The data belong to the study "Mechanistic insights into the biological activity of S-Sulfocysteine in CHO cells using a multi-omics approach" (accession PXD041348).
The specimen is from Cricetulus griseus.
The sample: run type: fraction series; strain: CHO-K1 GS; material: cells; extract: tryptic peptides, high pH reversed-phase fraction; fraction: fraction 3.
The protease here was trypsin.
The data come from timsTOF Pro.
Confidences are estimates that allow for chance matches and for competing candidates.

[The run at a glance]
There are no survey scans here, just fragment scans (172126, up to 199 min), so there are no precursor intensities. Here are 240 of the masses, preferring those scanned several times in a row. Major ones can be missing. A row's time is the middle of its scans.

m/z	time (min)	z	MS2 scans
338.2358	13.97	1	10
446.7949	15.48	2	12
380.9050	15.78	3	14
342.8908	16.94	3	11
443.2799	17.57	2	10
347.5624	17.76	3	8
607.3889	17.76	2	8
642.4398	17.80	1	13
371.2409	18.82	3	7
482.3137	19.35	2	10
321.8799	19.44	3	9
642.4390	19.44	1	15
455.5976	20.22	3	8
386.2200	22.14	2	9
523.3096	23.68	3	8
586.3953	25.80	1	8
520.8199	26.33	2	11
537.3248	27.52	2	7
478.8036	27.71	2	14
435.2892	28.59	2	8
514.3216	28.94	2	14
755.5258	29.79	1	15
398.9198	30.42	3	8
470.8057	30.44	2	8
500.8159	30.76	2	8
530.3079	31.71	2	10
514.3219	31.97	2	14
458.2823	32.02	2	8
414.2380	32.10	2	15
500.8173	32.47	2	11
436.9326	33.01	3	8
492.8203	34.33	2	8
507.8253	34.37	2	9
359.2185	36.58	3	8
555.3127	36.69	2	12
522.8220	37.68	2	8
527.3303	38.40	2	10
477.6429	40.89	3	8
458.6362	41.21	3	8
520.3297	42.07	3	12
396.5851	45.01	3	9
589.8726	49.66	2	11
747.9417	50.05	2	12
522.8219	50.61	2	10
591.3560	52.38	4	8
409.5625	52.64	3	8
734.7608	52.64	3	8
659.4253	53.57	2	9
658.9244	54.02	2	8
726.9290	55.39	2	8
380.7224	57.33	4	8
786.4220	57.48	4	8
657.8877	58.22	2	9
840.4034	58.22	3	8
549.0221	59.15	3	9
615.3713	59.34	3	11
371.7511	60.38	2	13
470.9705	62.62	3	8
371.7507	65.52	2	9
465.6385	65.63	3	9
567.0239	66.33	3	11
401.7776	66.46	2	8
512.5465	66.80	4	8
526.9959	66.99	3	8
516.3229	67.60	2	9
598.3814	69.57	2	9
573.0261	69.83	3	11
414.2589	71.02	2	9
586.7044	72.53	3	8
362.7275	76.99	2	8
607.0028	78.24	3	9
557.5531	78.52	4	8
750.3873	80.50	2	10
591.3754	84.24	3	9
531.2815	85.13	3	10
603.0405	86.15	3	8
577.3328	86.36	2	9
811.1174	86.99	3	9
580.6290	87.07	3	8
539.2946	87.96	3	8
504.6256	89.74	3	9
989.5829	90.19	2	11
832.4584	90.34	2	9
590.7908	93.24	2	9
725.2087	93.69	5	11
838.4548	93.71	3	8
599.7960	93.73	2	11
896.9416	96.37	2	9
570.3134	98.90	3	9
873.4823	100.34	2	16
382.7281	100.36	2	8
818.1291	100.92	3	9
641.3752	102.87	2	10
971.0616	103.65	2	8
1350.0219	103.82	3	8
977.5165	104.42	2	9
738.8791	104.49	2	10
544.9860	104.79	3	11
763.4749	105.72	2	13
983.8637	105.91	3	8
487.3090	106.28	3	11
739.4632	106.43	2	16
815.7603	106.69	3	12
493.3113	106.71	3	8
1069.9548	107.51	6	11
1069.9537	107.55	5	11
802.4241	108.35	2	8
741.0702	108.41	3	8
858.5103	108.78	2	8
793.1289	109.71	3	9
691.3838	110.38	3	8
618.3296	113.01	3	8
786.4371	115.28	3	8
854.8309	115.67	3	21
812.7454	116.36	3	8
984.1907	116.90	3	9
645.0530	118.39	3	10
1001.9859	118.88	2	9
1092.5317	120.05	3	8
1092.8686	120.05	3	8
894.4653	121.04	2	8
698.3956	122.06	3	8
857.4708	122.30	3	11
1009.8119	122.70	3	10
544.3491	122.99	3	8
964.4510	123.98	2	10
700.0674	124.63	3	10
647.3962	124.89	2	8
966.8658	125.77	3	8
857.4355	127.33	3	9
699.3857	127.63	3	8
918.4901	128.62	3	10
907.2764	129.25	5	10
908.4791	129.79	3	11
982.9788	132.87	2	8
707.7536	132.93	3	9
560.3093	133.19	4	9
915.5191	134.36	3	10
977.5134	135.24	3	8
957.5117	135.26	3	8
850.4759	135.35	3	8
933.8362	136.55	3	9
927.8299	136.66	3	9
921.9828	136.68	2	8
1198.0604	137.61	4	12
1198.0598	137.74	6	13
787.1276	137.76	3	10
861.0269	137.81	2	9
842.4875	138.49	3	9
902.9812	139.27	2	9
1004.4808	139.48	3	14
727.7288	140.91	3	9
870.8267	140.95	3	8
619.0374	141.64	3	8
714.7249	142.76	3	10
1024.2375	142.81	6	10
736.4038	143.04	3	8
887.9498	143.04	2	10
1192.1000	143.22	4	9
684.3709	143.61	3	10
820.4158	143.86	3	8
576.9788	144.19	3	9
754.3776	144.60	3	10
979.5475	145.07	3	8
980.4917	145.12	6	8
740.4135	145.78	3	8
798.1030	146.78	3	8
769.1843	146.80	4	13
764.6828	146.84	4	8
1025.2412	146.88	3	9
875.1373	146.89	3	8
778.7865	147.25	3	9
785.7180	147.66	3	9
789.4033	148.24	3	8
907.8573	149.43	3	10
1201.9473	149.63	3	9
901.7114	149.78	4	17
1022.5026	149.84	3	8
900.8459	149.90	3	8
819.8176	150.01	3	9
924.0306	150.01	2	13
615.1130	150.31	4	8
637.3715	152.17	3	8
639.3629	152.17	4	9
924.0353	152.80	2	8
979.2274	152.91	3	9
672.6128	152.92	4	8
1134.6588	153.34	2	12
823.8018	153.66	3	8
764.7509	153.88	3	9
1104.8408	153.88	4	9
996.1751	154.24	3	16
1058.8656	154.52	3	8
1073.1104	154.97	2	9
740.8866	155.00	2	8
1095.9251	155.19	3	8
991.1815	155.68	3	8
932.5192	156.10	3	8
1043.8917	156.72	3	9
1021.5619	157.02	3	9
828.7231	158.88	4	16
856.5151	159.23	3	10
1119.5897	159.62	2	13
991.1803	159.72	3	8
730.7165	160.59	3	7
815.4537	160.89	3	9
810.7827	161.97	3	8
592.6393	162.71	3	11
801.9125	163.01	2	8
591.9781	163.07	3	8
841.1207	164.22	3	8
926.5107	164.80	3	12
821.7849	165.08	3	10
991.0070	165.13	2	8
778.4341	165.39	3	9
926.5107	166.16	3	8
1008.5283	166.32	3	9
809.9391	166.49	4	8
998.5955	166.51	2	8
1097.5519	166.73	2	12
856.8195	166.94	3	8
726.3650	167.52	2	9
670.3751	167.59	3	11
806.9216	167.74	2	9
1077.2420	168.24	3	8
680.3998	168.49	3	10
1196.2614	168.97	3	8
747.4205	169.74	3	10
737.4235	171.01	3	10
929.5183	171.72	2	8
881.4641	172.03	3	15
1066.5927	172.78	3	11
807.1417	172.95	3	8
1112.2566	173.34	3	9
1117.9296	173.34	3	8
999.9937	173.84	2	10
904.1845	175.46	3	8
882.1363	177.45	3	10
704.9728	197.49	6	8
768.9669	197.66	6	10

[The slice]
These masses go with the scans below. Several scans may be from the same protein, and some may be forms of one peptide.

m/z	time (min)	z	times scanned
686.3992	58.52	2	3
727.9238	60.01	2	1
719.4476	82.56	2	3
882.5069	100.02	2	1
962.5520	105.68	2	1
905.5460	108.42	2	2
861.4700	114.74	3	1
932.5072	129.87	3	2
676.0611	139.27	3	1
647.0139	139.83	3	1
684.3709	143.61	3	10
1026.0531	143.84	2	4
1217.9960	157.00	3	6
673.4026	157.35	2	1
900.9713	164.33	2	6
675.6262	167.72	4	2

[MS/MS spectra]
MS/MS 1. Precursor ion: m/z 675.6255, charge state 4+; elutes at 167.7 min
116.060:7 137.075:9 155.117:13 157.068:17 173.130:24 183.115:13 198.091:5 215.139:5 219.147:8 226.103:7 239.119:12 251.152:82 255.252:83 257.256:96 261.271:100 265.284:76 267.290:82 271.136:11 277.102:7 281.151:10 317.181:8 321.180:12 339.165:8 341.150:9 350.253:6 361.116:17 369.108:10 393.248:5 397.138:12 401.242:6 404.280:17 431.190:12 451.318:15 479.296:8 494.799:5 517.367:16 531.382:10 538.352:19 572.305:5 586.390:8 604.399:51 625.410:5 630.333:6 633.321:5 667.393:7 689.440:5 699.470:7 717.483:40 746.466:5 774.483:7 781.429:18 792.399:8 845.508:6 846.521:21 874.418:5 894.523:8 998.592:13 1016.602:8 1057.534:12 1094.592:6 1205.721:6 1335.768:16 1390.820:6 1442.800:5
Peak identities: y1 451.318; y2 538.352; y3 667.393; y4 781.429; y5 894.523; b1 404.280; b2 517.367; b3 604.399; b4 717.483; b5 846.521; b3-H2O 586.390; b4-H2O 699.470; b7-H2O 1016.602
Assignment: (tmtpro)-VLSLETSINELSSQLNESK(tmtpro) (very high, 99%)

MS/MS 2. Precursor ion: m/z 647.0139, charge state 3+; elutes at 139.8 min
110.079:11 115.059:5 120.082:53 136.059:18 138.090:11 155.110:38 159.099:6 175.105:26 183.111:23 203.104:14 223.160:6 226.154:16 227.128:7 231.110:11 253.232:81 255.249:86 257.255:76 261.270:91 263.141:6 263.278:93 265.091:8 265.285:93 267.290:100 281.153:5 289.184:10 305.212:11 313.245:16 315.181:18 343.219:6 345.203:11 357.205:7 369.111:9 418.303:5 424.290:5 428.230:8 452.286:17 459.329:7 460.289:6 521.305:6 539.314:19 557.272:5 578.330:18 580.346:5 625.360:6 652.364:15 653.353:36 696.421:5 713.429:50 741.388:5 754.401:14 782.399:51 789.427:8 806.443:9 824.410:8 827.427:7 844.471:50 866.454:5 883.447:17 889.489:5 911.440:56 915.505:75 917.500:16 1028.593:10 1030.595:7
Peak identities: y4 460.289; y7 713.429; y8 844.471; y9 915.505; y10 1028.593; b1 452.286; b2 539.314; b3 653.353; b4 782.399; b5 911.440; b2-H2O 521.305; a1 424.290; a3 625.360; a4 754.401; a5 883.447; imm(F) 120.082; cleaved tag 305.212
Assignment: (tmtpro)-FSNEEIAMAT(-h2o)VTALR (moderate, 70%); alternatively (tmtpro)-FSNEEIAMATVT(-h2o)ALR (very low, 15%)
The doubt is over which residue is modified.

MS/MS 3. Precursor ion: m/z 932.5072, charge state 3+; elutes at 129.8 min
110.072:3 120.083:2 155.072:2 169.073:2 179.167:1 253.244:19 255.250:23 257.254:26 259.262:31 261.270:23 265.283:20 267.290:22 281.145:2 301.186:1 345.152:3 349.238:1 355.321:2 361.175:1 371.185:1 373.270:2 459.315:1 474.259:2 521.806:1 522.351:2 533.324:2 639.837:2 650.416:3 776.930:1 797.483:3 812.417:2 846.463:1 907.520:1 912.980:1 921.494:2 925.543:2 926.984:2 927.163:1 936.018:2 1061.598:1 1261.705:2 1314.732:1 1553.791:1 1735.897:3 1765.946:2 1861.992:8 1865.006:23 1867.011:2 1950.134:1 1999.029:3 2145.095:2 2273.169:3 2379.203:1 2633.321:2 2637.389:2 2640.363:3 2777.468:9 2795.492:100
Peak identities: y2 522.351; y3 650.416; y4 797.483; y5 925.543; y8++ 639.837; y12 1735.897; b2 533.324; b5 846.463; b15 1999.029; b14-H2O++ 926.984; p 2795.492; imm(H) 110.072; imm(F) 120.083
Assignment: (tmtpro)-IDGQQTIIAC(cam)IESHQFQAK(tmtpro) (high, 90%)

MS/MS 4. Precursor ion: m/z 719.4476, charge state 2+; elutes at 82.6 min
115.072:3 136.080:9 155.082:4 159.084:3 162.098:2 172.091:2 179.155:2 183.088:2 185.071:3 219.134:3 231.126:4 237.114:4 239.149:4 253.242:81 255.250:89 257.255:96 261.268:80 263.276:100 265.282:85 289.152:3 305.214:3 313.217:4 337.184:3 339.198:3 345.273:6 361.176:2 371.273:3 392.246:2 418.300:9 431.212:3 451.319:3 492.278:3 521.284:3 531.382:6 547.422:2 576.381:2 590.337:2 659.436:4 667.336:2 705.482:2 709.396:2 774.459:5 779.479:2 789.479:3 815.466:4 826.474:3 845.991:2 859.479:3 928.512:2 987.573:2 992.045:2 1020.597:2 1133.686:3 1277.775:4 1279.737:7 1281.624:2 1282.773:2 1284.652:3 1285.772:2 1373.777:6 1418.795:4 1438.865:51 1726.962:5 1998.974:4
Peak identities: y1 451.319; y6 1020.597; b1 418.300; b2 531.382; b3 659.436; b6 987.573; cleaved tag 305.214
Assignment: (tmtpro)-LLQEQAK(tmtpro) (moderate, 75%); alternatively (tmtpro)-LLDQVNK(tmtpro) (very low, 5%)
The evidence is split between these peptides.

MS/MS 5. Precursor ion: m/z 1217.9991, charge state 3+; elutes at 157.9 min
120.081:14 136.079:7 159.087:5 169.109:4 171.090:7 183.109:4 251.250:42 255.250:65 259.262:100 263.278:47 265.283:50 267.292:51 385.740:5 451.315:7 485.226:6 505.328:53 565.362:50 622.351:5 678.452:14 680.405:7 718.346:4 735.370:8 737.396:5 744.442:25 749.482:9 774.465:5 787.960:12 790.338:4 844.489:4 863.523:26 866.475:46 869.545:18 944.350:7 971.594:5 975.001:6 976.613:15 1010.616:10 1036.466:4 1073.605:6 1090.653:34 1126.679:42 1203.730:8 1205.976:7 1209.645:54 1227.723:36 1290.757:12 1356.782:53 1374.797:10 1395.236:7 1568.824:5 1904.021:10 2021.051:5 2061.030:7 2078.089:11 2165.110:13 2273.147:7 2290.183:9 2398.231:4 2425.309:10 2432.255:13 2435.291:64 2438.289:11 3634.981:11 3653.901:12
Peak identities: y1 451.315; y2 565.362; y3 678.452; y4 749.482; y5 863.523; y6 976.613; y7 1090.653; y8 1203.730; y9 1290.757; y16 2021.051; y17 2078.089; y18 2165.110; b2 505.328; b6 869.545; b9 1126.679; b10 1227.723; b11 1374.797; b17 1904.021; y13-NH3++ 866.475; y17-NH3 2061.030; b11-H2O 1356.782; b20-H2O 2273.147; b22-NH3 2432.255; imm(F) 120.081
Assignment: (tmtpro)-TVPPAVTGVTFLSGGQSEEEASINLNAINK(tmtpro) (very high, 99%)

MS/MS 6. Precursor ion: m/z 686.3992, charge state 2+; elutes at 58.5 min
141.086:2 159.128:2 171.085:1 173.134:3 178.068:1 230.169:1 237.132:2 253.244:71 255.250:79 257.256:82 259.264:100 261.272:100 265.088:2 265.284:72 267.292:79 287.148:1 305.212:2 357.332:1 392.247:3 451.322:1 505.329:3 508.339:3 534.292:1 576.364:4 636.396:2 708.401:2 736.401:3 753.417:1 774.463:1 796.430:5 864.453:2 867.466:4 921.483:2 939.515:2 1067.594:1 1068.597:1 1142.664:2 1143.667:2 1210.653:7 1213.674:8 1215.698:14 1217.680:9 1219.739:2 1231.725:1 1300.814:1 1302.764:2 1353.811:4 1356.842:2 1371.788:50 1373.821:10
Peak identities: y1 451.322; y2 508.339; y3 636.396; y4 796.430; y5 867.466; b1 392.247; b2 505.329; b3 576.364; b4 736.401; b5 864.453; b6 921.483; a4 708.401; p 1371.788; cleaved tag 305.212
Assignment: (tmtpro)-SLAC(cam)QGK(tmtpro) (moderate, 80%)

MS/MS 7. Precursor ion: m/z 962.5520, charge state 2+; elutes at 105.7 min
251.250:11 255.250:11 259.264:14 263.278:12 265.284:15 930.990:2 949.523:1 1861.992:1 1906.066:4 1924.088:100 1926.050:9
Peak identities: p 1924.088
Assignment: (tmtpro)-EEASINLNAINK(tmtpro) (low, 60%)

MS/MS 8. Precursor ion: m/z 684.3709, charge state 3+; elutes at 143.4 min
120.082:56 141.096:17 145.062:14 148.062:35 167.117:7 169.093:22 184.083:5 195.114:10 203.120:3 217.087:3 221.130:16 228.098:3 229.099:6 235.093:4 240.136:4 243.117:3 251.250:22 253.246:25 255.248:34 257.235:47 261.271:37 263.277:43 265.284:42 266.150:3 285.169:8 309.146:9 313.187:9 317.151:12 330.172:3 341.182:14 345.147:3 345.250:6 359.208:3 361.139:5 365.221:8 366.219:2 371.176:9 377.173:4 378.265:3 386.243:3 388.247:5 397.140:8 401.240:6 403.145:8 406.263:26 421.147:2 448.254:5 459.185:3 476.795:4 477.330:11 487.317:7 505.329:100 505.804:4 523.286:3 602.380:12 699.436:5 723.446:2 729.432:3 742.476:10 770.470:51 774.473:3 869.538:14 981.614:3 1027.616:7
Peak identities: y1 148.062; y2 235.093; b1 406.263; b2 505.329; b3 602.380; b4 699.436; b5 770.470; b6 869.538; b8 1027.616; y3-H2O 345.147; y4-NH3 403.145; y5-H2O 459.185; b2-H2O 487.317; a1 378.265; a2 477.330; a5 742.476; internal PPA 266.150; internal VPPA 365.221; internal PPAVTG 523.286; imm(F) 120.082
Assignment: (tmtpro)-TVPPAVTGVTFLSGGQSE (very high, 99%)

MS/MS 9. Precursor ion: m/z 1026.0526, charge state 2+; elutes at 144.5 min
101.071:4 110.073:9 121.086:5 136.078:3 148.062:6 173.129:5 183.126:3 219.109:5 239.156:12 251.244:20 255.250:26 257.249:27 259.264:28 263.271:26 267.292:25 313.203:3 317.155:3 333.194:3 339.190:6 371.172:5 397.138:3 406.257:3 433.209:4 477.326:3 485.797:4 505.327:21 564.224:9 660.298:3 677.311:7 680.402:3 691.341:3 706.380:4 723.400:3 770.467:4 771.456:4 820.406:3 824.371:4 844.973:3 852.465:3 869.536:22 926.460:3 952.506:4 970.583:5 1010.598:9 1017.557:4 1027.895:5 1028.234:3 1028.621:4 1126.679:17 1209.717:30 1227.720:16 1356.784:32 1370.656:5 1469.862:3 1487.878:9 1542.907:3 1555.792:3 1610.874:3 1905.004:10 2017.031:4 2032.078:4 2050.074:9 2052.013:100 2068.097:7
The same neutral mass as scan 8, at another charge. Shared peaks include scan 8's b1, b2, b5, b6 and y1.
Peak identities: y1 148.062; y6 564.224; y7 677.311; y8 824.371; b1 406.257; b2 505.327; b5 770.467; b6 869.536; b7 970.583; b9 1126.679; b10 1227.720; b12 1487.878; b10-H2O 1209.717; b11-H2O 1356.784; b12-H2O 1469.862; a2 477.326; imm(Q) 101.071
Assignment: (tmtpro)-TVPPAVTGVTFLSGGQSE (very high, 99%)

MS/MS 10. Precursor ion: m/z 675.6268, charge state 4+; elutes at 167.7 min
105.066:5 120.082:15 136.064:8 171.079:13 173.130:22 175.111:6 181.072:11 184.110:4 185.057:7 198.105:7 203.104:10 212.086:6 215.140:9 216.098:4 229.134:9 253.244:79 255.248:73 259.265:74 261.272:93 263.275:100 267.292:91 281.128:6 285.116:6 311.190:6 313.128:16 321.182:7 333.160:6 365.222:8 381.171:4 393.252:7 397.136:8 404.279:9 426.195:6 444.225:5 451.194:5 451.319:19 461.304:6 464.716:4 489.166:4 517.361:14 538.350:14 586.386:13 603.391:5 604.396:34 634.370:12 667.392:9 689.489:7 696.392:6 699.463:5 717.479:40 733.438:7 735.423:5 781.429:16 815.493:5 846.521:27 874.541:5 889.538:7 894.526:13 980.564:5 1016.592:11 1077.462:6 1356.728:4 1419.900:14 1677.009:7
The same precursor as scan 1 and at about the same time. Recurring here: scan 1's b3, b4, b5, y1, y2, y3, y4 and y5.
Peak identities: y1 451.319; y2 538.350; y3 667.392; y4 781.429; y5 894.526; b1 404.279; b2 517.361; b3 604.396; b4 717.479; b5 846.521; b3-H2O 586.386; b4-H2O 699.463; b7-H2O 1016.592; a4 689.489
Assignment: (tmtpro)-VLSLETSINELSSQLNESK(tmtpro) (very high, 99%)

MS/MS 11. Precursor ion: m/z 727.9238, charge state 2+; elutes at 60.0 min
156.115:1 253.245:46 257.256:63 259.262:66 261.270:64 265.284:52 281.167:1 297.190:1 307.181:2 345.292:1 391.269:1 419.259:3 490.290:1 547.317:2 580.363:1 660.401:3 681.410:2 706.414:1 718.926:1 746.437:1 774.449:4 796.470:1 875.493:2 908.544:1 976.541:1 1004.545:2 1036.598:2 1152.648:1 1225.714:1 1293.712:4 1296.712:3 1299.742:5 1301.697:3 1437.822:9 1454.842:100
Peak identities: y2 580.363; y3 681.410; y5 908.544; y6 1036.598; b1 419.259; b2 547.317; b4 774.449; b5 875.493; b6 1004.545; a1 391.269; a6 976.541; p-H2O++ 718.926; p 1454.842
Assignment: (tmtpro)-NQNLTEK(tmtpro) (high, 90%)

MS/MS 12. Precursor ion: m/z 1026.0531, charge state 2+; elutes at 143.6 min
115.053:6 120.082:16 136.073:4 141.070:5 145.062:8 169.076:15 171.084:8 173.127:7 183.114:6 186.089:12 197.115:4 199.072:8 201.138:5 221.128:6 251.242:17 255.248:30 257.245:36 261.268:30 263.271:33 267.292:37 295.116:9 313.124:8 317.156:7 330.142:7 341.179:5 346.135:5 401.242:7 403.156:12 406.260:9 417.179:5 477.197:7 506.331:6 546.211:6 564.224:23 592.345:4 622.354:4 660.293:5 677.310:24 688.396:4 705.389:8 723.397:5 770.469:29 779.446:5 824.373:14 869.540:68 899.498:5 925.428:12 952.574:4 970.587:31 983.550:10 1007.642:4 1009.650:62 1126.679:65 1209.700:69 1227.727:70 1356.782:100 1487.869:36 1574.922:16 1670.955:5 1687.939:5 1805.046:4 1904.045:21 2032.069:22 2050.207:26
Same neutral mass as scan 8, at another charge and at about the same time. Recurring here: scan 8's b1, b5 and b6.
Peak identities: y5 477.197; y6 564.224; y7 677.310; y8 824.373; y9 925.428; b1 406.260; b5 770.469; b6 869.540; b7 970.587; b9 1126.679; b10 1227.727; b12 1487.869; b13 1574.922; b17 1904.045; y6-H2O 546.211; y7-NH3 660.293; b7-H2O 952.574; b10-H2O 1209.700; b11-H2O 1356.782; b15-H2O 1670.955; internal SG 145.062; internal GQ 186.089; internal SGGQ 330.142; imm(F) 120.082
Assignment: (tmtpro)-TVPPAVTGVTFLSGGQSE (very high, 99%)

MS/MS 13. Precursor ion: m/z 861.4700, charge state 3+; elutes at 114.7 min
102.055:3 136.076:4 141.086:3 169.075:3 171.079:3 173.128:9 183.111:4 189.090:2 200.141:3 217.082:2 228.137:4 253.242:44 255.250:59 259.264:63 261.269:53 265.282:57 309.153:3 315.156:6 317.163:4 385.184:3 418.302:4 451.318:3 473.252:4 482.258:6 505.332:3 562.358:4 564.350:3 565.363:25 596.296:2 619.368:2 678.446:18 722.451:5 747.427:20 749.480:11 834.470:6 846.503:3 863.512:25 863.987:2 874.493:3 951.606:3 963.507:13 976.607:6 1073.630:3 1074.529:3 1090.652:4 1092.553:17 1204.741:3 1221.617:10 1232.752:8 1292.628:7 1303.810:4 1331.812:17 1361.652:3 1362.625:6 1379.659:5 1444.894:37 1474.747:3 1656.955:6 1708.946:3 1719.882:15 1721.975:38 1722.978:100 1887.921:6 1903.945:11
Compared with scan 5, the neutral mass is about 1069.59 Da lighter. Shared peaks include that scan's y1, y2, y3, y4, y5, y6 and y7.
Peak identities: y1 451.318; y2 565.363; y3 678.446; y4 749.480; y5 863.512; y6 976.607; y7 1090.652; b1 418.302; b2 505.332; b3 562.358; b4 619.368; b5 747.427; b6 834.470; b7 963.507; b8 1092.553; b10 1292.628; b11 1379.659; b14 1719.882; y5-NH3 846.503; y7-NH3 1073.630; b8-H2O 1074.529; b11-H2O 1361.652; b11-NH3 1362.625; b12-H2O 1474.747; b16-NH3 1887.921; imm(E) 102.055
Assignment: (tmtpro)-LSGGQSEEEASINLNAINK(tmtpro) (very high, 99%)

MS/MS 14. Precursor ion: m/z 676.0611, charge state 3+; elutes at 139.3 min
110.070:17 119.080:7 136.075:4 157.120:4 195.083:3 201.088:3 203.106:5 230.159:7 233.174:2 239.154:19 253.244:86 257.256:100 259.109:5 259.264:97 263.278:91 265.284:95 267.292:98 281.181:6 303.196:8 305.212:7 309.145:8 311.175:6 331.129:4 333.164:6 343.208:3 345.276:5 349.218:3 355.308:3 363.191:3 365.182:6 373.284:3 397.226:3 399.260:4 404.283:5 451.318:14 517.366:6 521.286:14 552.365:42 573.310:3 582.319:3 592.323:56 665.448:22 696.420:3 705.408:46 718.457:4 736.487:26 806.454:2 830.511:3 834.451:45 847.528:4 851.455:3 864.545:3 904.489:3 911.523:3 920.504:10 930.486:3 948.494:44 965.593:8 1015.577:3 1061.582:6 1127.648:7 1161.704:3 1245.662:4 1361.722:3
Peak identities: y1 451.318; y2 552.365; y3 665.448; y4 736.487; y5 864.545; y6 965.593; b2 521.286; b3 592.323; b4 705.408; b5 834.451; b6 948.494; b7 1061.582; b10 1361.722; b6-H2O 930.486; a5 806.454; a6 920.504; cleaved tag 305.212
Assignment: (tmtpro)-SEALENITQALTK(tmtpro) (very high, 99%)

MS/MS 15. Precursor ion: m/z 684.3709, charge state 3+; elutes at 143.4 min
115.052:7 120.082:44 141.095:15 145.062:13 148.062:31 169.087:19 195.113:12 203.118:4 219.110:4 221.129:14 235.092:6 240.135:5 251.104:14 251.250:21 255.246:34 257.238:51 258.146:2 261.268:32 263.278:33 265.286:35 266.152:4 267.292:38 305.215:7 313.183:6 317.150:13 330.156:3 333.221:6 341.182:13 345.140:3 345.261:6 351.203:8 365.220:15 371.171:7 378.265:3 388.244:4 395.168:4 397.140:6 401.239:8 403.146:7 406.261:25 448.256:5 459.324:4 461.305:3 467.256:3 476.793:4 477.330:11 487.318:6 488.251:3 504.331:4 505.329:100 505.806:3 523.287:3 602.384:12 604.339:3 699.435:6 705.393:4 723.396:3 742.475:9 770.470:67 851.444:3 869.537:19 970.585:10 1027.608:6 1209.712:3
Same precursor as scan 8 and at about the same time. Recurring here: scan 8's b2, b3, b4, b5, b6, b8, y1 and y2.
Peak identities: y1 148.062; y2 235.092; b1 406.261; b2 505.329; b3 602.384; b4 699.435; b5 770.470; b6 869.537; b7 970.585; b8 1027.608; y3-H2O 345.140; y4-NH3 403.146; b2-H2O 487.318; b10-H2O 1209.712; a1 378.265; a2 477.330; a5 742.475; internal SG 145.062; internal PP 195.113; internal VTG-H2O 240.135; internal VTG 258.146; internal VPPA 365.220; internal PPAVTG 523.287; imm(F) 120.082; cleaved tag 305.215
Assignment: (tmtpro)-TVPPAVTGVTFLSGGQSE (very high, 99%)

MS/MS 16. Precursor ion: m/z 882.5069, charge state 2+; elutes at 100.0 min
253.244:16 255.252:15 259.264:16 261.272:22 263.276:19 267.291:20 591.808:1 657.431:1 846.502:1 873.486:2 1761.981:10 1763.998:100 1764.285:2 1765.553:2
Peak identities: p-H2O++ 873.486; p 1763.998
Assignment: (tmtpro)-LSTLQSTYDK(tmtpro) (low, 60%)

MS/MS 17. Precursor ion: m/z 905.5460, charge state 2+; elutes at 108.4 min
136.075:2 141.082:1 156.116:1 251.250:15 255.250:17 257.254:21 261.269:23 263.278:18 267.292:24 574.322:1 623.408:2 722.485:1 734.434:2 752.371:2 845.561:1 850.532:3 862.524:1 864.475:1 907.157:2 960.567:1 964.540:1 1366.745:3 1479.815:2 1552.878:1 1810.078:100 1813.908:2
Peak identities: y3 623.408; y4 722.485; y5 850.532; b6 960.567
Assignment: (tmtpro)-VTVQLDQVTAK(tmtpro) (high, 90%)

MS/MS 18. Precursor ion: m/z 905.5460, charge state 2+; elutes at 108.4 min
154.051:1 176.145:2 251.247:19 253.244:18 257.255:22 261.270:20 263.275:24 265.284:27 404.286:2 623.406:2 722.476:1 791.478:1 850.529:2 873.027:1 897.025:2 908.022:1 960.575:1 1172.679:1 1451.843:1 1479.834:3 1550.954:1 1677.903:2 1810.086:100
The same precursor as scan 17 and at about the same time. The peaks in common include scan 17's b6, y3, y4 and y5.
Peak identities: y3 623.406; y4 722.476; y5 850.529; b1 404.286; b6 960.575; p-NH3++ 897.025
Assignment: (tmtpro)-VTVQLDQVTAK(tmtpro) (high, 90%)

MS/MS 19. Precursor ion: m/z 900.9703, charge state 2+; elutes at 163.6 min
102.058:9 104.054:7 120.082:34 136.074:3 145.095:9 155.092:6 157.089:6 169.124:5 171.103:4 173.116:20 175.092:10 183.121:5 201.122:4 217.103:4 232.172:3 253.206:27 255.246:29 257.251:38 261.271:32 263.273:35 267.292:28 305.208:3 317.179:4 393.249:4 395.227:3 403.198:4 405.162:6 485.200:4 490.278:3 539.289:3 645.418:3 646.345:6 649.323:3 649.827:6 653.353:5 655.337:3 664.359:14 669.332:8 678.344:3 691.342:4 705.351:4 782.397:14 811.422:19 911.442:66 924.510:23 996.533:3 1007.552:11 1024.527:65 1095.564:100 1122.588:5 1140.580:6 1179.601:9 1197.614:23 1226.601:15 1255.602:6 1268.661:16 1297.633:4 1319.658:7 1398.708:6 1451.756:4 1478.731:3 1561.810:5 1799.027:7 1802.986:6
Peak identities: b3 653.353; b4 782.397; b5 911.442; b6 1024.527; b7 1095.564; b8 1226.601; b9 1297.633; a6 996.533; internal MATV 403.198; imm(M) 104.054; imm(F) 120.082
Assignment: (tmtpro)-FSNEEIAMATVTAL (very high, 99%)

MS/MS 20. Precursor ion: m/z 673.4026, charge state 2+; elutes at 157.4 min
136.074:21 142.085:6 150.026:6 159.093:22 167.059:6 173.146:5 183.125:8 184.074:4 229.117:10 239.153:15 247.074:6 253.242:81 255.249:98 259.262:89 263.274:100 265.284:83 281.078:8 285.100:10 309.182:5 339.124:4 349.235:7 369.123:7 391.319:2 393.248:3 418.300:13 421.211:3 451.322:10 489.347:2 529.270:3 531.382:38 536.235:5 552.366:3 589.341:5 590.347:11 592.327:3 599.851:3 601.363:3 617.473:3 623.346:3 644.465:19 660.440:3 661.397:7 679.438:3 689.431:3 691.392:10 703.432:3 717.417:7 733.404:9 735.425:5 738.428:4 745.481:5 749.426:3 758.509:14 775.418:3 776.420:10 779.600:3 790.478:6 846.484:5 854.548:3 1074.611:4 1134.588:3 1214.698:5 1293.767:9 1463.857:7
Peak identities: b1 418.300; b2 531.382; b3 644.465; b4 758.509; b8 1214.698; b5-H2O 854.548
Assignment: (tmtpro)-LLLNNDNLL (low, 50%)

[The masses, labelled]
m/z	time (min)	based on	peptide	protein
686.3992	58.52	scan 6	(tmtpro)-SLAC(cam)QGK(tmtpro) (uncertain)	Aldoa, if the peptide is right
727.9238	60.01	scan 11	(tmtpro)-NQNLTEK(tmtpro)	Early endosome antigen 1 (A0A8C2LK40)
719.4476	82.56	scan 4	(tmtpro)-LLQEQAK(tmtpro) (uncertain)	Early endosome antigen 1 (A0A8C2LK40), if the peptide is right
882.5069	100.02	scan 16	(tmtpro)-LSTLQSTYDK(tmtpro) (uncertain)	Early endosome antigen 1 (A0A8C2LK40), if the peptide is right
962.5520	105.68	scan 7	(tmtpro)-EEASINLNAINK(tmtpro) (uncertain)	Aldoa, if the peptide is right
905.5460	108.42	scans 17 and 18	(tmtpro)-VTVQLDQVTAK(tmtpro)	Early endosome antigen 1 (A0A8C2LK40)
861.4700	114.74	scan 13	(tmtpro)-LSGGQSEEEASINLNAINK(tmtpro)	Aldoa
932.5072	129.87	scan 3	(tmtpro)-IDGQQTIIAC(cam)IESHQFQAK(tmtpro)	Capza2
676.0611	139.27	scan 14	(tmtpro)-SEALENITQALTK(tmtpro)	Early endosome antigen 1 (A0A8C2LK40)
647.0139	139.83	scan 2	(tmtpro)-FSNEEIAMAT(-h2o)VTALR (site uncertain)	Aldoa
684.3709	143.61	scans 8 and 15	(tmtpro)-TVPPAVTGVTFLSGGQSE	Aldoa
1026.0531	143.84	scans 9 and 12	(tmtpro)-TVPPAVTGVTFLSGGQSE	Aldoa
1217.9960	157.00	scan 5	(tmtpro)-TVPPAVTGVTFLSGGQSEEEASINLNAINK(tmtpro)	Aldoa
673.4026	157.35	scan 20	(tmtpro)-LLLNNDNLL (uncertain)	Capza2, if the peptide is right
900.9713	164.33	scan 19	(tmtpro)-FSNEEIAMATVTAL	Aldoa
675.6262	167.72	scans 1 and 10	(tmtpro)-VLSLETSINELSSQLNESK(tmtpro)	Early endosome antigen 1 (A0A8C2LK40)

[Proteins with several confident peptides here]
- Scans 1, 10, 11, 14, 17 and 18: 4 peptides of Early endosome antigen 1 (LOC100758601, A0A8C2LK40). These scans cover residues 304-310, 616-634, 686-696 and 792-804 of its 1411 residues. Scans 4 and 16 may belong here too.
- Scans 2, 5, 8, 9, 12, 13, 15 and 19: 5 peptides of Fructose-bisphosphate aldolase (Aldoa, A0A061IB69). These scans cover residues 298-312 and 314-343 of its 418 residues. Scans 6 and 7 may belong here too.